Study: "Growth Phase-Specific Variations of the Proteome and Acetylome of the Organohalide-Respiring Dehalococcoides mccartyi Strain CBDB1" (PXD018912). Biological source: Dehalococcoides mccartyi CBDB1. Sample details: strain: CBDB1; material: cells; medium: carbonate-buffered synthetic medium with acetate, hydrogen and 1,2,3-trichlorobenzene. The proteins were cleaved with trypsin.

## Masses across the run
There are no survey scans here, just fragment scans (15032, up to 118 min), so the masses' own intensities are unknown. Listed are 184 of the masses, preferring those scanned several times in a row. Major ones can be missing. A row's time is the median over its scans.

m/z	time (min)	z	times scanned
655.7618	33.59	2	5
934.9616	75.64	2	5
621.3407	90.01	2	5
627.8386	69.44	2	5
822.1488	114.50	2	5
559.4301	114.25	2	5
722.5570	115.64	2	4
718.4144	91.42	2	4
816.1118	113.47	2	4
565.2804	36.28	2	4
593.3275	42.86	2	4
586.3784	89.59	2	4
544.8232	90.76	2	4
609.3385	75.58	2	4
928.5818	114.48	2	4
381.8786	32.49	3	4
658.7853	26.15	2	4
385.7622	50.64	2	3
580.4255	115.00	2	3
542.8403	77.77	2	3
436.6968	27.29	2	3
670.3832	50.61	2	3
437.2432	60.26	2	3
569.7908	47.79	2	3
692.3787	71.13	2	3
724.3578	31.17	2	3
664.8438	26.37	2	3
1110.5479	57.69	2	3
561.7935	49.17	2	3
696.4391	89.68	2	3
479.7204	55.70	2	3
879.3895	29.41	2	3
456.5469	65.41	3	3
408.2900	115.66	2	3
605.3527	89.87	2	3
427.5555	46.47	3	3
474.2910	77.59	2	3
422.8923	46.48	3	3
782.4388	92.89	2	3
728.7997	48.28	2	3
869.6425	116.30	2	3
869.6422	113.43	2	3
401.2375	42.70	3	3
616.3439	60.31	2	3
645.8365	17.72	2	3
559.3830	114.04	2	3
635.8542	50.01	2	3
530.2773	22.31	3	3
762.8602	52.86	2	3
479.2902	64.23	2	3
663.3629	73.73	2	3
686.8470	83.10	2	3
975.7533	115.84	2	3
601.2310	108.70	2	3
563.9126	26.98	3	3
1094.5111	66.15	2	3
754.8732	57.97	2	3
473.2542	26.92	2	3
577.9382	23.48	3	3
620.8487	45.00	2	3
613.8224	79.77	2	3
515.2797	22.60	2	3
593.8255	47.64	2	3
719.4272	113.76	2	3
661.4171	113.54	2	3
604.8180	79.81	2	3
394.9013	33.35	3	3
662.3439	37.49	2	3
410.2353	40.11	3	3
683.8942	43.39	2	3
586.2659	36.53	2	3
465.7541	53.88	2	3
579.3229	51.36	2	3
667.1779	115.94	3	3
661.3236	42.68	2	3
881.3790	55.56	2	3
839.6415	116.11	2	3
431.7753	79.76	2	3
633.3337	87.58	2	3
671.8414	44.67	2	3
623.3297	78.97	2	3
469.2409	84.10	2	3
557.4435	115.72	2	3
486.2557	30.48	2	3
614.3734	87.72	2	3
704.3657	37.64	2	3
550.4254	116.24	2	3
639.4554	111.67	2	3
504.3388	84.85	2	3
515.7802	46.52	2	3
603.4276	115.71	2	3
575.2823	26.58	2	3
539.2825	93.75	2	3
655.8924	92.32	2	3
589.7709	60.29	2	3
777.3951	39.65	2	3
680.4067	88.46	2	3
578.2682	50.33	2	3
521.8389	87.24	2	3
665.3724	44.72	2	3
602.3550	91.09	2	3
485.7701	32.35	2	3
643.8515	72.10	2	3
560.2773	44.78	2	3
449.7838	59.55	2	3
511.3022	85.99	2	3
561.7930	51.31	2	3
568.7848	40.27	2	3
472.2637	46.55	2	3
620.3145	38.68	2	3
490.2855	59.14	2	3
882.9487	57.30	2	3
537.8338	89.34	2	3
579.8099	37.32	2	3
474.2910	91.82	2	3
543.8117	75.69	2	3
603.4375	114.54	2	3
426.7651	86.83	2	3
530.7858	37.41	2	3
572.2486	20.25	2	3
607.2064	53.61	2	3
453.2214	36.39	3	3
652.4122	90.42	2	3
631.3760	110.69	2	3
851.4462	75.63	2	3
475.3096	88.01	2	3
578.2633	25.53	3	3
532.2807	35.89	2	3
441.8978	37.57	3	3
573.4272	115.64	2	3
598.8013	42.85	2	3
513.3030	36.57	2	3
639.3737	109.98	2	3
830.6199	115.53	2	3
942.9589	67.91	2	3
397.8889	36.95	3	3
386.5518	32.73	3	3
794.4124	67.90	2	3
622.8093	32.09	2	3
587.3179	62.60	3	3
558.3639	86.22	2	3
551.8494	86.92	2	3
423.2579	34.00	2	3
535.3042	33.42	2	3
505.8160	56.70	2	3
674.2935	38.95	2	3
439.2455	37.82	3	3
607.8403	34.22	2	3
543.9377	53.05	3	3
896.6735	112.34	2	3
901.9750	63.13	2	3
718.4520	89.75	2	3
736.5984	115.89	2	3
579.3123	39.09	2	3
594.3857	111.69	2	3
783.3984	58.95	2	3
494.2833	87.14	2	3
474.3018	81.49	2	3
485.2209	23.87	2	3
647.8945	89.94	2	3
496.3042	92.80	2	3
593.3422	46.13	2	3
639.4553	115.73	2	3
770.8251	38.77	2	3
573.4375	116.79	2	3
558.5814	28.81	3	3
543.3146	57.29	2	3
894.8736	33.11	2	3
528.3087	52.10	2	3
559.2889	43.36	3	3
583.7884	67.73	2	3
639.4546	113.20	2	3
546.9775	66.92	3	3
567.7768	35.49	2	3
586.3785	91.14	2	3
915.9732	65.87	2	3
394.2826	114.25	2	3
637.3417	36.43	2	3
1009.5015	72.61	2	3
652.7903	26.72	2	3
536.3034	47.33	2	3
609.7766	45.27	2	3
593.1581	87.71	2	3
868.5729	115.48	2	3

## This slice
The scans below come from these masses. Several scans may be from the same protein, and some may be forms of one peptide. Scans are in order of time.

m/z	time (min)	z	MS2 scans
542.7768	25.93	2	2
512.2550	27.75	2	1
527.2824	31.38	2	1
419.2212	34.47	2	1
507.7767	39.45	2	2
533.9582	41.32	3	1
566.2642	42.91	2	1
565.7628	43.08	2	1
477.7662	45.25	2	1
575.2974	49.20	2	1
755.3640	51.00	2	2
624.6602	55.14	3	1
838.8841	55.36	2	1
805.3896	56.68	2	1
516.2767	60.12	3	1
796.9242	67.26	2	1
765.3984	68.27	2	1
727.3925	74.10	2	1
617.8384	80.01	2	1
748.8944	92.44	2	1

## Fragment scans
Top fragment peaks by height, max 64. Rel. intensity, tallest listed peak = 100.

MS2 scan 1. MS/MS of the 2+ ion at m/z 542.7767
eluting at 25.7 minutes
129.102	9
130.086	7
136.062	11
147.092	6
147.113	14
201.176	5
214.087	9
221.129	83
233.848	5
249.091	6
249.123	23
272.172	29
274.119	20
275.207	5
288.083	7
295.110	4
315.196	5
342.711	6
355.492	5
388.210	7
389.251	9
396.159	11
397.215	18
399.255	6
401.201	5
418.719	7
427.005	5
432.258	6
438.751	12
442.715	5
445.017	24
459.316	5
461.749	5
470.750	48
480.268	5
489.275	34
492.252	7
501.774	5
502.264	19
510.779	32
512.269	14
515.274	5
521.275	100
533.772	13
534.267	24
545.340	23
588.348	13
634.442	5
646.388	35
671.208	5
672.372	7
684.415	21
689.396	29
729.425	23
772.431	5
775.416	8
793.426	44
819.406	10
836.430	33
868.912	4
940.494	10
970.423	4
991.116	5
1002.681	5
Peptide matches: {"(+43.01)-TFM(+15.99)TGVNKK": "probable"}
Fragment ions: 129.102 y1-H2O, 130.086 y1-NH3, 147.113 y1, 274.119 b2-H2O, 275.207 y2, 388.210 y7-H2O^2, 389.251 y3, 396.159 internal FM(+15.99)T, 397.215 y7^2, 438.751 y8-CH4SO^2, 461.749 y8-H2O^2, 470.750 y8^2, 510.779 prec-CH4SO^2, 533.772 prec-H2O^2, 534.267 prec-NH3^2, 545.340 y5, 646.388 y6, 729.425 y7-CH4SO, 775.416 y7-H2O, 793.426 y7, 940.494 y8

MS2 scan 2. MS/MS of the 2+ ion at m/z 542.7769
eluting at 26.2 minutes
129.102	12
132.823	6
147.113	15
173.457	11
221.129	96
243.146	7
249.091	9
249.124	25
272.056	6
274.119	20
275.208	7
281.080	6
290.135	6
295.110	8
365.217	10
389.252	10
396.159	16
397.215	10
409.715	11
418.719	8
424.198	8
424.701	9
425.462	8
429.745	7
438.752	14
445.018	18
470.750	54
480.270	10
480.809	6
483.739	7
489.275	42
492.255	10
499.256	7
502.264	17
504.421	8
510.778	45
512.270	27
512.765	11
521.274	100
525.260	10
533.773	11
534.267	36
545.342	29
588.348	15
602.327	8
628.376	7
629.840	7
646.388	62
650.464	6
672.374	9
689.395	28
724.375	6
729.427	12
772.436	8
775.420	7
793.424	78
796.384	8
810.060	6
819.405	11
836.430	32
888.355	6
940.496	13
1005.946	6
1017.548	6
Peptide matches: not identified

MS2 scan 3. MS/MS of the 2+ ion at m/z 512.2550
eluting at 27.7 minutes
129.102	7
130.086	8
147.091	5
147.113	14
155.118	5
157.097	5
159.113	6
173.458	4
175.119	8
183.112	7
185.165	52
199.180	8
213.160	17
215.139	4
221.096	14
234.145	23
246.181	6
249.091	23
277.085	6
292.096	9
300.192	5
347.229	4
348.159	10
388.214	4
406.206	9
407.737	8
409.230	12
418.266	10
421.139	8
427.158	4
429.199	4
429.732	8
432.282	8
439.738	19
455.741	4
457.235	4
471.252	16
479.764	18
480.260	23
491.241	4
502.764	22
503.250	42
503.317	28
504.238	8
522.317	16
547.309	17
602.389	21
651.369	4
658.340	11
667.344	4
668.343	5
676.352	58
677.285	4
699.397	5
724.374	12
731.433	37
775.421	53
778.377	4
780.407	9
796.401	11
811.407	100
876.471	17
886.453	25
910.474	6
Peptide matches: {"M(+15.99)TVEEAISK": "secure"}
Fragment ions: 129.102 y1-H2O, 130.086 y1-NH3, 147.113 y1, 221.096 a2, 234.145 y2, 249.091 b2, 347.229 y3, 348.159 b3, 388.214 y7^2, 418.266 y4, 429.199 internal VEEA, 429.732 y8-H2O^2, 480.260 prec-CH4SO^2, 503.250 prec-H2O^2, 547.309 y5, 658.340 y6-H2O, 676.352 y6, 677.285 b6, 775.421 y7, 876.471 y8
Probable co-eluting peptide: SGM(+15.99)EVASVVK/2 at m/z 511.76, with 246.181 y2, 292.096 b3, 421.139 b4, 432.282 y4, 503.317 y5, 602.389 y6, 731.433 y7

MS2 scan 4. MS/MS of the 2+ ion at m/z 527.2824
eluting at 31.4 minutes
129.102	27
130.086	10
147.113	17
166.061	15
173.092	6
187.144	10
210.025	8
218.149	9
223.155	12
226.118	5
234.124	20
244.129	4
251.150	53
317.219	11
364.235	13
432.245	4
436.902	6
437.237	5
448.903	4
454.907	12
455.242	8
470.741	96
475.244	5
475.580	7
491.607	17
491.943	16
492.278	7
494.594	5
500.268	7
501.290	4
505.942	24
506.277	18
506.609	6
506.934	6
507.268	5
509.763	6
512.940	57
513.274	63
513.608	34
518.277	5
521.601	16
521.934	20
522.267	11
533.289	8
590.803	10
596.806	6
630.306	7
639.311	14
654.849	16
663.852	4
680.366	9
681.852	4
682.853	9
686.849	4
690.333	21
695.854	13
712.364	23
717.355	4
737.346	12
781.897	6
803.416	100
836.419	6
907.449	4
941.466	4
Peptide matches: {"IHLEEDVAK": "secure"}
Fragment ions: 129.102 y1-H2O, 130.086 y1-NH3, 147.113 y1, 218.149 y2, 223.155 a2, 251.150 b2, 317.219 y3, 364.235 b3, 432.245 y4, 470.741 y8^2, 518.277 prec-H2O^2, 690.333 y6, 737.346 b6, 803.416 y7, 836.419 b7, 907.449 b8

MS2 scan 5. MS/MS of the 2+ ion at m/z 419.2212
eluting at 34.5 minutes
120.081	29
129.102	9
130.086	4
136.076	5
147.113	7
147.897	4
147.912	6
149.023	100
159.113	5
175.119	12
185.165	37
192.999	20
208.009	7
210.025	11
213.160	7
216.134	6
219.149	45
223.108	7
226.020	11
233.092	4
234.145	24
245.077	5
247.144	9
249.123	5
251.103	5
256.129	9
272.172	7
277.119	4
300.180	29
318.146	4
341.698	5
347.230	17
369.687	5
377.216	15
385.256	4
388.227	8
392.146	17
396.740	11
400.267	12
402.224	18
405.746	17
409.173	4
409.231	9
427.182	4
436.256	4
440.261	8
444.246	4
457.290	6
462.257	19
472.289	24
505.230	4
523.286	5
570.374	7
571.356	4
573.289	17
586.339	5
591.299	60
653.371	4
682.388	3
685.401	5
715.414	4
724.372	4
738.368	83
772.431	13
Peptide matches: {"VFEDLSK": "secure"}
Fragment ions: 120.081 Imm-F, 129.102 y1-H2O, 130.086 y1-NH3, 147.113 y1, 216.134 y2-H2O, 219.149 a2, 234.145 y2, 247.144 b2, 347.230 y3, 369.687 y6^2, 392.146 internal FED, 444.246 y4-H2O, 462.257 y4, 505.230 internal FEDL, 573.289 y5-H2O, 591.299 y5, 738.368 y6

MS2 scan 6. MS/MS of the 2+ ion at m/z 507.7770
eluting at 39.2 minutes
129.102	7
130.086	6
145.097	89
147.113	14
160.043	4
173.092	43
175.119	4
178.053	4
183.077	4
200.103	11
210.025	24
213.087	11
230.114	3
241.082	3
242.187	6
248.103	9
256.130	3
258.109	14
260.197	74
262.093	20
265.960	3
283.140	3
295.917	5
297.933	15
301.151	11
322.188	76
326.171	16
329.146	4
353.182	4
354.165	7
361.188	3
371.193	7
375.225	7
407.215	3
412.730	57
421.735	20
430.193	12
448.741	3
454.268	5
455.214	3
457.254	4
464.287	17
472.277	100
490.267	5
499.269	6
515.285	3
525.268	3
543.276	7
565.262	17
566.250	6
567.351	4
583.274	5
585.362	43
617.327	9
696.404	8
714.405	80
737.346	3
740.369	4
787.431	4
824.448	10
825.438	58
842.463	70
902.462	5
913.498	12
Peptide matches: {"TAQELPDLK": "secure"}
Fragment ions: 129.102 y1-H2O, 130.086 y1-NH3, 145.097 a2, 147.113 y1, 173.092 b2, 200.103 internal AQ, 213.087 internal PD, 230.114 internal QE-CO, 242.187 y2-H2O, 258.109 internal QE, 260.197 y2, 283.140 b3-H2O, 301.151 b3, 326.171 internal LPD, 329.146 internal AQE, 353.182 internal QEL-H2O, 371.193 internal QEL, 375.225 y3, 412.730 y7-H2O^2, 421.735 y7^2, 430.193 b4, 448.741 y8-NH3^2, 454.268 y4-H2O, 455.214 internal ELPD, 457.254 y8^2, 472.277 y4, 499.269 prec-NH3^2, 515.285 a5, 525.268 b5-H2O, 543.276 b5, 567.351 y5-H2O, 585.362 y5, 714.405 y6, 737.346 b7-H2O, 824.448 y7-H2O, 825.438 y7-NH3, 842.463 y7, 913.498 y8

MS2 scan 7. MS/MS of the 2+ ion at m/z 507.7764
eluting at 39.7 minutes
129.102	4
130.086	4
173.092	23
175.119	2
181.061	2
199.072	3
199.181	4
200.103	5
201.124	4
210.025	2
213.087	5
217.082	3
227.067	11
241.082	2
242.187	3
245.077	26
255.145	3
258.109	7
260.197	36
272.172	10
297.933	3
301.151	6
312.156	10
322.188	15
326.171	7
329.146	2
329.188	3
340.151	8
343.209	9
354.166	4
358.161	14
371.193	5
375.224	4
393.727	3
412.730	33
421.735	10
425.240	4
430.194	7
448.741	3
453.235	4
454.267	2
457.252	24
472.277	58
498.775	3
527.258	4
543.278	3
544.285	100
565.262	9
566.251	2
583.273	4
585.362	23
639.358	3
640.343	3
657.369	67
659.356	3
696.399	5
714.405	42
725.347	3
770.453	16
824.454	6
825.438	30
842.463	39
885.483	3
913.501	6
Same precursor as scan 6. Recurring here: scan 6's y3, y4, y5, y6, y7, y7^2, y8 and y8^2.
Peptide matches: {"TAQELPDLK": "secure"}
Fragment ions: 129.102 y1-H2O, 130.086 y1-NH3, 173.092 b2, 200.103 internal AQ, 213.087 internal PD, 242.187 y2-H2O, 258.109 internal QE, 260.197 y2, 301.151 b3, 326.171 internal LPD, 329.146 internal AQE, 371.193 internal QEL, 375.224 y3, 412.730 y7-H2O^2, 421.735 y7^2, 430.194 b4, 448.741 y8-NH3^2, 454.267 y4-H2O, 457.252 y8^2, 472.277 y4, 498.775 prec-H2O^2, 543.278 b5, 585.362 y5, 696.399 y6-H2O, 714.405 y6, 824.454 y7-H2O, 825.438 y7-NH3, 842.463 y7, 913.501 y8
Probable co-eluting peptide: EDILSNAPR/2 at m/z 507.77, with 175.119 y1, 245.077 b2, 272.172 y2, 343.209 y3, 358.161 b3, 544.285 y5, 657.369 y6, 770.453 y7, 885.483 y8

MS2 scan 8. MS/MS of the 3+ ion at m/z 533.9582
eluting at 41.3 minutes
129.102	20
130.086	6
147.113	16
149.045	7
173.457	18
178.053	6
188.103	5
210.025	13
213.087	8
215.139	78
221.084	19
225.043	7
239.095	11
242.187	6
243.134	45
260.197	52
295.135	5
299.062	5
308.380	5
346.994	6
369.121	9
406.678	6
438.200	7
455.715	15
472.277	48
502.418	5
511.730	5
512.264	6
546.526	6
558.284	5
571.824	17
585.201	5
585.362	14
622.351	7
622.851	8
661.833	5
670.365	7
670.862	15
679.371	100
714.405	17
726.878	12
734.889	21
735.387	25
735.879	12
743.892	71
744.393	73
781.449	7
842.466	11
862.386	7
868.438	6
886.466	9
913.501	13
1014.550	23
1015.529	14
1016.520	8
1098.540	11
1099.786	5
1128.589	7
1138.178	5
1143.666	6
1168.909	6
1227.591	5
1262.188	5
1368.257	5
Relative to scan 6, the neutral mass is about 585.31 Da heavier. Recurring here: that scan's y1, y2, y4, y5, y6, y7 and y8. Shifted by that mass: that scan's b3 to 886.466 (b8 here), b5 to 1128.589 (b10 here).
Peptide matches: {"IENTKTAQELPDLK": "secure"}
Fragment ions: 129.102 y1-H2O, 130.086 y1-NH3, 147.113 y1, 213.087 internal PD, 215.139 a2, 242.187 y2-H2O, 243.134 b2, 260.197 y2, 472.277 y4, 571.824 y10^2, 585.362 y5, 622.351 y11^2, 622.851 y11^2 M+1, 661.833 b12-H2O^2, 670.365 y12-H2O^2, 670.862 y12-NH3^2, 679.371 y12^2, 714.405 y6, 734.889 y13-H2O^2, 735.387 y13-H2O^2 M+1, 743.892 y13^2, 744.393 y13^2 M+1, 842.466 y7, 886.466 b8, 913.501 y8, 1014.550 y9, 1128.589 b10

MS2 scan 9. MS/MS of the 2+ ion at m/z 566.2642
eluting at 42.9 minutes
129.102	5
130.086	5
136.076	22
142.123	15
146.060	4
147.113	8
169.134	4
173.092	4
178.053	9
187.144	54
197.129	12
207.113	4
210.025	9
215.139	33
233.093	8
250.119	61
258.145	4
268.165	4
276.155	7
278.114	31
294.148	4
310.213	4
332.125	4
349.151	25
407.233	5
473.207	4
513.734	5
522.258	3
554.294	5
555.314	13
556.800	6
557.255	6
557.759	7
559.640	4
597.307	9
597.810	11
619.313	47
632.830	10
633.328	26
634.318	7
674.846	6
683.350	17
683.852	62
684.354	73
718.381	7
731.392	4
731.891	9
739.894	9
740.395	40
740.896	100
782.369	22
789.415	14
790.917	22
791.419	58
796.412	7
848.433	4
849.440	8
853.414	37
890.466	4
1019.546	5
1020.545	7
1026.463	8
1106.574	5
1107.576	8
Peptide matches: {"NYAYPDLM(+15.99)K as its M+1 isotope": "secure"}
Fragment ions: 129.102 y1-H2O, 130.086 y1-NH3, 136.076 Imm-Y, 147.113 y1, 250.119 a2, 278.114 b2, 294.148 y2, 332.125 b3-NH3, 349.151 b3, 407.233 y3, 473.207 internal PDLM(+15.99), 522.258 y4, 555.314 y5-CH4SO, 557.255 prec-NH3^2, 557.759 prec-NH3^2 M+1, 619.313 y5, 718.381 y6-CH4SO, 782.369 y6, 789.415 y7-CH4SO, 853.414 y7

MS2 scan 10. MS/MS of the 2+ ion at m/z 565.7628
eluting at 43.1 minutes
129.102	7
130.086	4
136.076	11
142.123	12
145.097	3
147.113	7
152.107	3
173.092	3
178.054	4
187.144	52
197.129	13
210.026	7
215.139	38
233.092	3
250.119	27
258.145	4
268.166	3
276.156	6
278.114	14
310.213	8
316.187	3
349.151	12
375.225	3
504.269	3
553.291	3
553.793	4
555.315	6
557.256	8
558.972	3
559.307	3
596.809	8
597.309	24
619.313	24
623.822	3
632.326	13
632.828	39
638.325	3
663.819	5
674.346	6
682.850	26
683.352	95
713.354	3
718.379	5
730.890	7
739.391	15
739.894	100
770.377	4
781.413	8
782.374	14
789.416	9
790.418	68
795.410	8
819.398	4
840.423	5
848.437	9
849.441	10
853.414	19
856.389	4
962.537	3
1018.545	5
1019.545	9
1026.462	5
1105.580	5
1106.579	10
Peptide matches: {"NYAYPDLM(+15.99)K": "secure"}
Fragment ions: 129.102 y1-H2O, 130.086 y1-NH3, 136.076 Imm-Y, 147.113 y1, 250.119 a2, 278.114 b2, 349.151 b3, 555.315 y5-CH4SO, 557.256 prec-NH3^2, 619.313 y5, 718.379 y6-CH4SO, 782.374 y6, 789.416 y7-CH4SO, 853.414 y7
Probable co-eluting peptide: ITITASSGLSKEEVEK/3 at m/z 564.64, with 215.139 b2, 276.156 y2, 375.225 y3, 504.269 y4, 848.437 y7, 1018.545 y9, 1105.580 y10

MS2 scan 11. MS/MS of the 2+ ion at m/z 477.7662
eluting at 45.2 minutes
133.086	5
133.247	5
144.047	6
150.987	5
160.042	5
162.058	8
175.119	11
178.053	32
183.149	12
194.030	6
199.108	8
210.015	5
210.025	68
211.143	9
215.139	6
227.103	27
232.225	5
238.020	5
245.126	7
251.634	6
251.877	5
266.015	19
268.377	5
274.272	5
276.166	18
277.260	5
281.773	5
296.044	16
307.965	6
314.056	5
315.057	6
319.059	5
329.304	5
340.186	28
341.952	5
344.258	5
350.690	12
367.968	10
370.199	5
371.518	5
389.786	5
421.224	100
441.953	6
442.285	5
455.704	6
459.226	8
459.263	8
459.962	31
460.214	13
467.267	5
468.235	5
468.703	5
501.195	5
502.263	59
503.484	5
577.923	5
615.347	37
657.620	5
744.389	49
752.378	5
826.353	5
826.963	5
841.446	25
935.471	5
Peptide matches: {"LPELPETR": "secure"}
Fragment ions: 175.119 y1, 183.149 a2, 199.108 internal PE-CO, 211.143 b2, 227.103 internal PE, 251.634 y4^2, 276.166 y2, 340.186 b3, 421.224 y7^2, 502.263 y4, 615.347 y5, 744.389 y6, 841.446 y7

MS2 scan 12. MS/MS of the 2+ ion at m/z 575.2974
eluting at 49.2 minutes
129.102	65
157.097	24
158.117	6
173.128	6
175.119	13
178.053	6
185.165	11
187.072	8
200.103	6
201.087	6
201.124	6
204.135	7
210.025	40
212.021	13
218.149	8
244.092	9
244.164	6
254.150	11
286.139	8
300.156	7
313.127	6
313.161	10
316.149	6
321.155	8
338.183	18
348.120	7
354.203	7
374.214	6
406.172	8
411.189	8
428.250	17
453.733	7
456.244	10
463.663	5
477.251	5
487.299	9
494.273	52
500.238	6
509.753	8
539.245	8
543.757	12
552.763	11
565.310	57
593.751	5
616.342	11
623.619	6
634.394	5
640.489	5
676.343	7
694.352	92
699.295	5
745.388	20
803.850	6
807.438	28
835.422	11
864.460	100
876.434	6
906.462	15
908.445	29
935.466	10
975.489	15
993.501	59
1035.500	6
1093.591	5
Peptide matches: {"GVEGLEAGVYR": "secure"}
Fragment ions: 129.102 a2, 157.097 b2, 175.119 y1, 187.072 internal EG, 201.087 internal EA, 286.139 b3, 300.156 internal EGL, 321.155 y2-NH3, 338.183 y2, 428.250 a5, 456.244 b5, 477.251 y4-NH3, 494.273 y4, 565.310 y5, 676.343 y6-H2O, 694.352 y6, 807.438 y7, 864.460 y8, 993.501 y9

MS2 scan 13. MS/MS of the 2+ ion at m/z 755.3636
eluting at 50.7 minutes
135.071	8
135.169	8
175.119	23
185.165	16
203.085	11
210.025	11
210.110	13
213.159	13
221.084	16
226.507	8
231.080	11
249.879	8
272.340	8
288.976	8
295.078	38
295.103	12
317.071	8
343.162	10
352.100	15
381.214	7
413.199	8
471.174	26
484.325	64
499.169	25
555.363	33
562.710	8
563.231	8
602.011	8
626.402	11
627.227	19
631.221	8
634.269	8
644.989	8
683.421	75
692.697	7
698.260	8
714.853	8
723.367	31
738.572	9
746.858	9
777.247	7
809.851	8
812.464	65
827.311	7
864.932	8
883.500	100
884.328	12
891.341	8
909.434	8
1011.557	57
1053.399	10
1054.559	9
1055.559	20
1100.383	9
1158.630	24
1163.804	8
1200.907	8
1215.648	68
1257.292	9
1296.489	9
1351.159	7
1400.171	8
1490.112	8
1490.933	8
Peptide matches: {"M(+15.99)M(+15.99)GFQAEGAAPIVR": "secure"}
Fragment ions: 175.119 y1, 185.165 internal IV-CO, 213.159 internal IV, 231.080 b2-CH4SO, 295.078 b2, 352.100 b3, 471.174 a4, 484.325 y4, 499.169 b4, 555.363 y5, 563.231 b5-CH4SO, 626.402 y6, 627.227 b5, 634.269 b6-CH4SO, 683.421 y7, 698.260 b6, 723.367 prec-CH4SO^2, 746.858 prec-NH3^2, 812.464 y8, 827.311 b7, 883.500 y9, 884.328 b8, 1011.557 y10, 1158.630 y11, 1215.648 y12

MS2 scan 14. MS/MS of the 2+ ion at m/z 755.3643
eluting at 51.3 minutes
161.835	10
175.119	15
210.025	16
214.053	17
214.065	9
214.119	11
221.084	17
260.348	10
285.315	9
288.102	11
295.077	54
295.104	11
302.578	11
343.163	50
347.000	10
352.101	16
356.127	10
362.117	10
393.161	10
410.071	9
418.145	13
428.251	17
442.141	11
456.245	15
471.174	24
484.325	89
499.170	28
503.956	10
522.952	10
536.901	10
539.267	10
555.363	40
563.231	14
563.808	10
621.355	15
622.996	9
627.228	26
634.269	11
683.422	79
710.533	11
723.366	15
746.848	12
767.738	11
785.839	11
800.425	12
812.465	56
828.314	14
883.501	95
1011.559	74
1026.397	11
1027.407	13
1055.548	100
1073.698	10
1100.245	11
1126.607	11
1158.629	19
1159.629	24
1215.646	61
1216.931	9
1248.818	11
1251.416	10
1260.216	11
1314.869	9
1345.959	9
The same precursor as scan 13. Shared peaks include scan 13's y4, y5, y7, y8, y9, y10, y11 and y12.
Peptide matches: {"M(+15.99)M(+15.99)GFQAEGAAPIVR": "secure"}
Fragment ions: 175.119 y1, 288.102 b3-CH4SO, 295.077 b2, 352.101 b3, 471.174 a4, 484.325 y4, 499.170 b4, 555.363 y5, 563.231 b5-CH4SO, 627.228 b5, 634.269 b6-CH4SO, 683.422 y7, 723.366 prec-CH4SO^2, 746.848 prec-NH3^2, 812.465 y8, 883.501 y9, 1011.559 y10, 1026.397 b10, 1027.407 b10 M+1, 1158.629 y11, 1159.629 y11 M+1, 1215.646 y12

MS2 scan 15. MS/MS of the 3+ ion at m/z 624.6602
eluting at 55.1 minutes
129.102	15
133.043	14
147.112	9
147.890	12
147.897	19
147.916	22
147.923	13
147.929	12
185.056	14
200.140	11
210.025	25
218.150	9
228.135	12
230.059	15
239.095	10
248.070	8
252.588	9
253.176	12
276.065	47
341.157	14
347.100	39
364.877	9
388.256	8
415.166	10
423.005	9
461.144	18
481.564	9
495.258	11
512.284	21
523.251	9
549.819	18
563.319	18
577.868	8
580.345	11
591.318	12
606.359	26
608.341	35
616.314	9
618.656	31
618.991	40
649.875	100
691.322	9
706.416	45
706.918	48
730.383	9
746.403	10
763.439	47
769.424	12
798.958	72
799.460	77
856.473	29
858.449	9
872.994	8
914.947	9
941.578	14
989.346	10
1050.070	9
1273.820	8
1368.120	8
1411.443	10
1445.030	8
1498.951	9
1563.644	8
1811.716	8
Peptide matches: {"C(+57.02)DANISIRPVGATELGAK": "secure"}
Fragment ions: 129.102 y1-H2O, 133.043 a1, 147.112 y1, 200.140 y2-H2O, 218.150 y2, 228.135 internal NI, 248.070 a2, 276.065 b2, 347.100 b3, 388.256 y4, 461.144 b4, 549.819 y11^2, 606.359 y12^2, 618.656 prec-H2O^3, 618.991 prec-NH3^3, 649.875 y13^2, 706.416 y14^2, 706.918 y14^2 M+1, 746.403 y8, 763.439 y15^2, 798.958 y16^2, 799.460 y16^2 M+1, 856.473 y17^2

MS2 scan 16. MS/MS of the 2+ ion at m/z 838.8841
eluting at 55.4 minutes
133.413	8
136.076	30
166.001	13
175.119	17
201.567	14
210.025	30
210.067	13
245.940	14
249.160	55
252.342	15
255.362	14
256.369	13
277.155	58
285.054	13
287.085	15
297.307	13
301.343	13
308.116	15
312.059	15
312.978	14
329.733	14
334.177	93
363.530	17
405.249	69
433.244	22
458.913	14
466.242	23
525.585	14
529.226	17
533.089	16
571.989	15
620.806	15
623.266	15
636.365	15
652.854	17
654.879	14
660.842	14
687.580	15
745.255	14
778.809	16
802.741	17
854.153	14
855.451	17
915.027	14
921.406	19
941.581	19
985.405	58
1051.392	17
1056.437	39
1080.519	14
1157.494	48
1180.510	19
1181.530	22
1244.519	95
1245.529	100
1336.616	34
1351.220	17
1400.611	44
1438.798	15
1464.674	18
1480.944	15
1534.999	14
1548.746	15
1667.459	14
Peptide matches: {"YLGVSTANM(+15.99)EEGSFR": "secure"}
Fragment ions: 136.076 Imm-Y, 175.119 y1, 249.160 a2, 277.155 b2, 334.177 b3, 405.249 a4, 433.244 b4, 466.242 y4, 921.406 y8-CH4SO, 985.405 y8, 1056.437 y9, 1157.494 y10, 1244.519 y11, 1245.529 y11 M+1, 1336.616 y13-CH4SO, 1400.611 y13

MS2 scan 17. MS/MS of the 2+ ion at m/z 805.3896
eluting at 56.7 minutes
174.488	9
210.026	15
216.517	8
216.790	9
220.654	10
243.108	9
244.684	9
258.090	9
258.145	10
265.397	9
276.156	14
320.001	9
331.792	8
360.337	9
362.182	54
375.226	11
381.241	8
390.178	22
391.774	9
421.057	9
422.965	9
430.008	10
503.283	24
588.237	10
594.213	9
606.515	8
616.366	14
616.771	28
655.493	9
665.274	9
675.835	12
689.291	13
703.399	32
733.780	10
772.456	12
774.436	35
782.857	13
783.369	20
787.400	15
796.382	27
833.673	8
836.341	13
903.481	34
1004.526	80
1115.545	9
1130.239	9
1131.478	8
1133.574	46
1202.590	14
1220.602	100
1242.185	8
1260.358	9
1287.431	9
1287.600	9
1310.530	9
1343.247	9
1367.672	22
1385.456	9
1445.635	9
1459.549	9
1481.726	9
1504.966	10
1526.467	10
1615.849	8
Peptide matches: {"GAGGFSETEASLGAVEK": "secure"}
Fragment ions: 243.108 b4, 258.145 y2-H2O, 276.156 y2, 362.182 a5, 375.226 y3, 390.178 b5, 503.283 y5, 588.237 b7-H2O, 616.366 y6, 689.291 b8-H2O, 703.399 y7, 774.436 y8, 796.382 prec-H2O^2, 836.341 b9, 903.481 y9, 1004.526 y10, 1133.574 y11, 1202.590 y12-H2O, 1220.602 y12, 1367.672 y13, 1481.726 y15

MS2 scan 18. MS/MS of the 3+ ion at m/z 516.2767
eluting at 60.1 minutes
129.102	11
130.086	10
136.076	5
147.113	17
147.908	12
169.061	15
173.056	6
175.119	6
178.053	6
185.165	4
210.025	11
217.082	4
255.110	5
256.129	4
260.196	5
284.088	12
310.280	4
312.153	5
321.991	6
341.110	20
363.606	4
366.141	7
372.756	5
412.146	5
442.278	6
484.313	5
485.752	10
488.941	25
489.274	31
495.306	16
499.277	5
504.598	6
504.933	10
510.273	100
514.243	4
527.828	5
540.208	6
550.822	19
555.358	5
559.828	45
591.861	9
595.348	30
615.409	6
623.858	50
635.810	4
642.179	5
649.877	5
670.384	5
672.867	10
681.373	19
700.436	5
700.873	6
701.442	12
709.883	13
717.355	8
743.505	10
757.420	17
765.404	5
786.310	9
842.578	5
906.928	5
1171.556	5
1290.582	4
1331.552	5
Peptide matches: {"QGDGAEM(+15.99)VKLELIK": "secure"}
Fragment ions: 129.102 y1-H2O, 130.086 y1-NH3, 147.113 y1, 169.061 b2-NH3, 173.056 internal GD, 260.196 y2, 284.088 b3-NH3, 341.110 b4-NH3, 412.146 b5-NH3, 484.313 y4-H2O, 495.306 y8^2, 510.273 prec-H2O^3, 514.243 b10-H2O^2, 527.828 y9-CH4SO^2, 540.208 b6-H2O, 550.822 y9-H2O^2, 559.828 y9^2, 591.861 y11-CH4SO^2, 595.348 y10^2, 615.409 y5, 623.858 y11^2, 635.810 b12-NH3^2, 672.867 y12-NH3^2, 681.373 y12^2, 700.873 y13-H2O^2, 709.883 y13^2, 743.505 y6, 786.310 b8-H2O, 842.578 y7

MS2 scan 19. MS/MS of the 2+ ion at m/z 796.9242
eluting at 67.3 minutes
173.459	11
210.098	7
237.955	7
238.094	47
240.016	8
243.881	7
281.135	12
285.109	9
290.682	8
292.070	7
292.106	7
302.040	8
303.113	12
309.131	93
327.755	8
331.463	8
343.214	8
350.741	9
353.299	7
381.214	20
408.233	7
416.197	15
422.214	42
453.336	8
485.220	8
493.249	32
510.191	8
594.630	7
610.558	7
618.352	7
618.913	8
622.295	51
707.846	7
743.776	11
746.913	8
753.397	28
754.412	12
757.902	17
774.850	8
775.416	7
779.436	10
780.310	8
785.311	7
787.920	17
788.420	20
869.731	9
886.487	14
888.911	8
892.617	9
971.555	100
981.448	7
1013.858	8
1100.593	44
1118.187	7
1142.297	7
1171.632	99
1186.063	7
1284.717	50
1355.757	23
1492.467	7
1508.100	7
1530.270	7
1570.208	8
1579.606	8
Peptide matches: {"(+43.01)-GHAIAEPETLATAIR": "uncertain"}
Fragment ions: 210.098 a2, 238.094 b2, 281.135 a3, 309.131 b3, 422.214 b4, 493.249 b5, 622.295 b6, 746.913 y14^2, 787.920 prec-H2O^2, 788.420 prec-NH3^2, 971.555 y9, 1100.593 y10, 1171.632 y11, 1284.717 y12, 1355.757 y13

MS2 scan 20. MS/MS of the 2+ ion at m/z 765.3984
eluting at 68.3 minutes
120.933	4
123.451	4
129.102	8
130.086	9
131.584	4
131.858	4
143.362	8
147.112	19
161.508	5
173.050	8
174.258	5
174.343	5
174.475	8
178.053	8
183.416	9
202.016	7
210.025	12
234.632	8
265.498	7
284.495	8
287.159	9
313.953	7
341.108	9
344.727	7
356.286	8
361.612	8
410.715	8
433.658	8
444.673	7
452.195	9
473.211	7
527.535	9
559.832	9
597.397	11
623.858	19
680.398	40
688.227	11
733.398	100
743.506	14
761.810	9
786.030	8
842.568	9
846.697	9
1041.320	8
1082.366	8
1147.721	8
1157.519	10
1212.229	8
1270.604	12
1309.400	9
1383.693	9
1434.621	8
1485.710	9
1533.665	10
Relative to scan 18, the neutral mass is about 17.03 Da lighter. Shared peaks include scan 18's y1, y6, y7, y9^2 and y11^2.
Peptide matches: {"(-17.03)-QGDGAEM(+15.99)VKLELIK": "secure"}
Fragment ions: 129.102 y1-H2O, 130.086 y1-NH3, 147.112 y1, 341.108 b4, 559.832 y9^2, 597.397 y5-H2O, 623.858 y11^2, 688.227 b7, 733.398 prec-CH4SO^2, 743.506 y6, 842.568 y7, 1157.519 b11, 1270.604 b12, 1383.693 b13

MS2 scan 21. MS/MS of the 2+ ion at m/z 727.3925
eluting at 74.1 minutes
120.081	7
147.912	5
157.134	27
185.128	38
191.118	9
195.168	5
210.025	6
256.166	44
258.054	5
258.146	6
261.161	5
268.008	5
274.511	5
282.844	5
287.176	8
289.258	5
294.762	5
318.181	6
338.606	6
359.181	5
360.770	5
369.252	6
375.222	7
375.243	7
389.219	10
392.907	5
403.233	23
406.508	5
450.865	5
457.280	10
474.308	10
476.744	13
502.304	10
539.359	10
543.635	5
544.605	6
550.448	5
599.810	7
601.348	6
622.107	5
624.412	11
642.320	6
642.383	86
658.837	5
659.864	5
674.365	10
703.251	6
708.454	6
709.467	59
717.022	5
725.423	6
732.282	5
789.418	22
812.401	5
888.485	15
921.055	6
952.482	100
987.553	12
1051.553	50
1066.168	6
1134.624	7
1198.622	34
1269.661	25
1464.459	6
Peptide matches: {"ALAFVYM(+15.99)PGIVEK": "secure"}
Fragment ions: 120.081 Imm-F, 157.134 a2, 185.128 b2, 256.166 b3, 258.146 y2-H2O, 318.181 internal AFV, 375.222 y3, 403.233 b4, 474.308 a5, 476.744 y8^2, 502.304 b5, 599.810 y10^2, 642.383 y6, 725.423 y7-CH4SO, 789.418 y7, 812.401 b7, 888.485 y8-CH4SO, 952.482 y8, 987.553 y9-CH4SO, 1051.553 y9, 1134.624 y10-CH4SO, 1198.622 y10, 1269.661 y11

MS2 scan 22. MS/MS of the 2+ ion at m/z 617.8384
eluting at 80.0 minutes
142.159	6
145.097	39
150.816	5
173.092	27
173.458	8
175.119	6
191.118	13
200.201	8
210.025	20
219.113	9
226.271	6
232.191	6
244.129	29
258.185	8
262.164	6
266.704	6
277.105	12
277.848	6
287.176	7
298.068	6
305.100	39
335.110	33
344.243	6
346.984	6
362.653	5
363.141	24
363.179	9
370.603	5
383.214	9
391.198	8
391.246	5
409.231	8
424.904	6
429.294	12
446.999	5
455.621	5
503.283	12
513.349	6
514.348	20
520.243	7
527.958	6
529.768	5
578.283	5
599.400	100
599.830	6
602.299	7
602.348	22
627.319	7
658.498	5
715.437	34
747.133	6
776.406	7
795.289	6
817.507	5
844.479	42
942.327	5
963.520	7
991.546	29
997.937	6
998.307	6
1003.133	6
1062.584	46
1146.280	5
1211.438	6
Peptide matches: {"TAAFEIVDALGK": "secure"}
Fragment ions: 145.097 a2, 173.092 b2, 244.129 b3, 391.198 b4, 503.283 y5, 520.243 b5, 602.348 y6, 715.437 y7, 844.479 y8, 991.546 y9, 1062.584 y10

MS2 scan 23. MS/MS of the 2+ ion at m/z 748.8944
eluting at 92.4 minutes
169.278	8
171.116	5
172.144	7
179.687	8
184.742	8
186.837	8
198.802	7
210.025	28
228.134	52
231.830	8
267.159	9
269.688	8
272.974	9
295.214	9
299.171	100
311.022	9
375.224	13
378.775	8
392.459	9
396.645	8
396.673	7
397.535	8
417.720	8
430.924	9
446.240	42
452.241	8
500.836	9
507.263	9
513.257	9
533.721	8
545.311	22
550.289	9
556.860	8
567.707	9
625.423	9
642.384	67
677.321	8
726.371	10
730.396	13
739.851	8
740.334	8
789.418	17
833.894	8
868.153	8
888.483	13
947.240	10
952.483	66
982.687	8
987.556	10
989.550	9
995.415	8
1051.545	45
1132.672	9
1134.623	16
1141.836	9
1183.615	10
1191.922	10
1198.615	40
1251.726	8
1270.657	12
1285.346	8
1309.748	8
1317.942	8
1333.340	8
Against scan 21, the neutral mass is about 43.00 Da heavier. Recurring here: scan 21's y3, y6, y7, y8, y9 and y10. Moved by the same mass: that scan's b2 to 228.134, b3 to 299.171, b4 to 446.240, b5 to 545.311.
Peptide matches: {"(+43.01)-ALAFVYM(+15.99)PGIVEK": "probable"}
Fragment ions: 228.134 b2, 299.171 b3, 375.224 y3, 446.240 b4, 545.311 b5, 642.384 y6, 789.418 y7, 888.483 y8-CH4SO, 952.483 y8, 987.556 y9-CH4SO, 1051.545 y9, 1134.623 y10-CH4SO, 1198.615 y10

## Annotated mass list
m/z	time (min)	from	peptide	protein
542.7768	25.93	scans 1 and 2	(+43.01)-TFM(+15.99)TGVNKK	Uncharacterized protein (A0A916KN05)
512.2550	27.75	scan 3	M(+15.99)TVEEAISK	cbdbA802
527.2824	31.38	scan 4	IHLEEDVAK	gatB
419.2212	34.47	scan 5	VFEDLSK	rplQ
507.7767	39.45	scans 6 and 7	TAQELPDLK	Uncharacterized protein (A0A916KN05)
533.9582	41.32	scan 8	IENTKTAQELPDLK	Uncharacterized protein (A0A916KN05)
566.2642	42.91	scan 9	NYAYPDLM(+15.99)K as its M+1 isotope	gatB
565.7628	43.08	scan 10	NYAYPDLM(+15.99)K	gatB
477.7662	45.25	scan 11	LPELPETR	gatB
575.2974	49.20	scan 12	GVEGLEAGVYR	cbdbA802
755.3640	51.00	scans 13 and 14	M(+15.99)M(+15.99)GFQAEGAAPIVR	thrC
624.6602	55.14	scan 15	C(+57.02)DANISIRPVGATELGAK	gatB
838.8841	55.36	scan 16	YLGVSTANM(+15.99)EEGSFR	gatB
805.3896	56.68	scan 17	GAGGFSETEASLGAVEK	thrC
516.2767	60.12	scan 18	QGDGAEM(+15.99)VKLELIK	rplQ
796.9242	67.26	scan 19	(+43.01)-GHAIAEPETLATAIR (only a guess)	thrC, if the peptide is right
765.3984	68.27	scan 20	(-17.03)-QGDGAEM(+15.99)VKLELIK	rplQ
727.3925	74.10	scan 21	ALAFVYM(+15.99)PGIVEK	rplQ
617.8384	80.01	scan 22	TAAFEIVDALGK	thrC
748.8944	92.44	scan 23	(+43.01)-ALAFVYM(+15.99)PGIVEK	rplQ

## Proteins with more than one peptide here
- Scans 1, 6, 7 and 8: 3 peptides of Uncharacterized protein (cbdbA1320, A0A916KN05). These scans cover residues 8-30 of its 49 residues.
- Scans 3 and 12: 2 peptides of Probable nitroreductase family protein (cbdbA802, A0A916NYL4). These scans cover residues 16-24 and 80-90 of its 204 residues.
- Scans 4, 9, 10, 11, 15 and 16: 5 peptides of Aspartyl/glutamyl-tRNA(Asn/Gln) amidotransferase subunit B (gatB, Q3ZW41). These scans cover residues 82-90, 123-131, 183-215 and 299-306 of its 492 residues.
- Scans 5, 18, 20, 21 and 23: 3 peptides of Large ribosomal subunit protein bL17 (rplQ, Q3ZZP5). These scans cover residues 66-85 and 104-117 of its 117 residues.
- Scans 13, 14, 17 and 22: 3 peptides of Threonine synthase (thrC, A0A916NVG5). These scans cover residues 165-176, 213-226 and 328-344 of its 348 residues. Scan 19 may belong here too.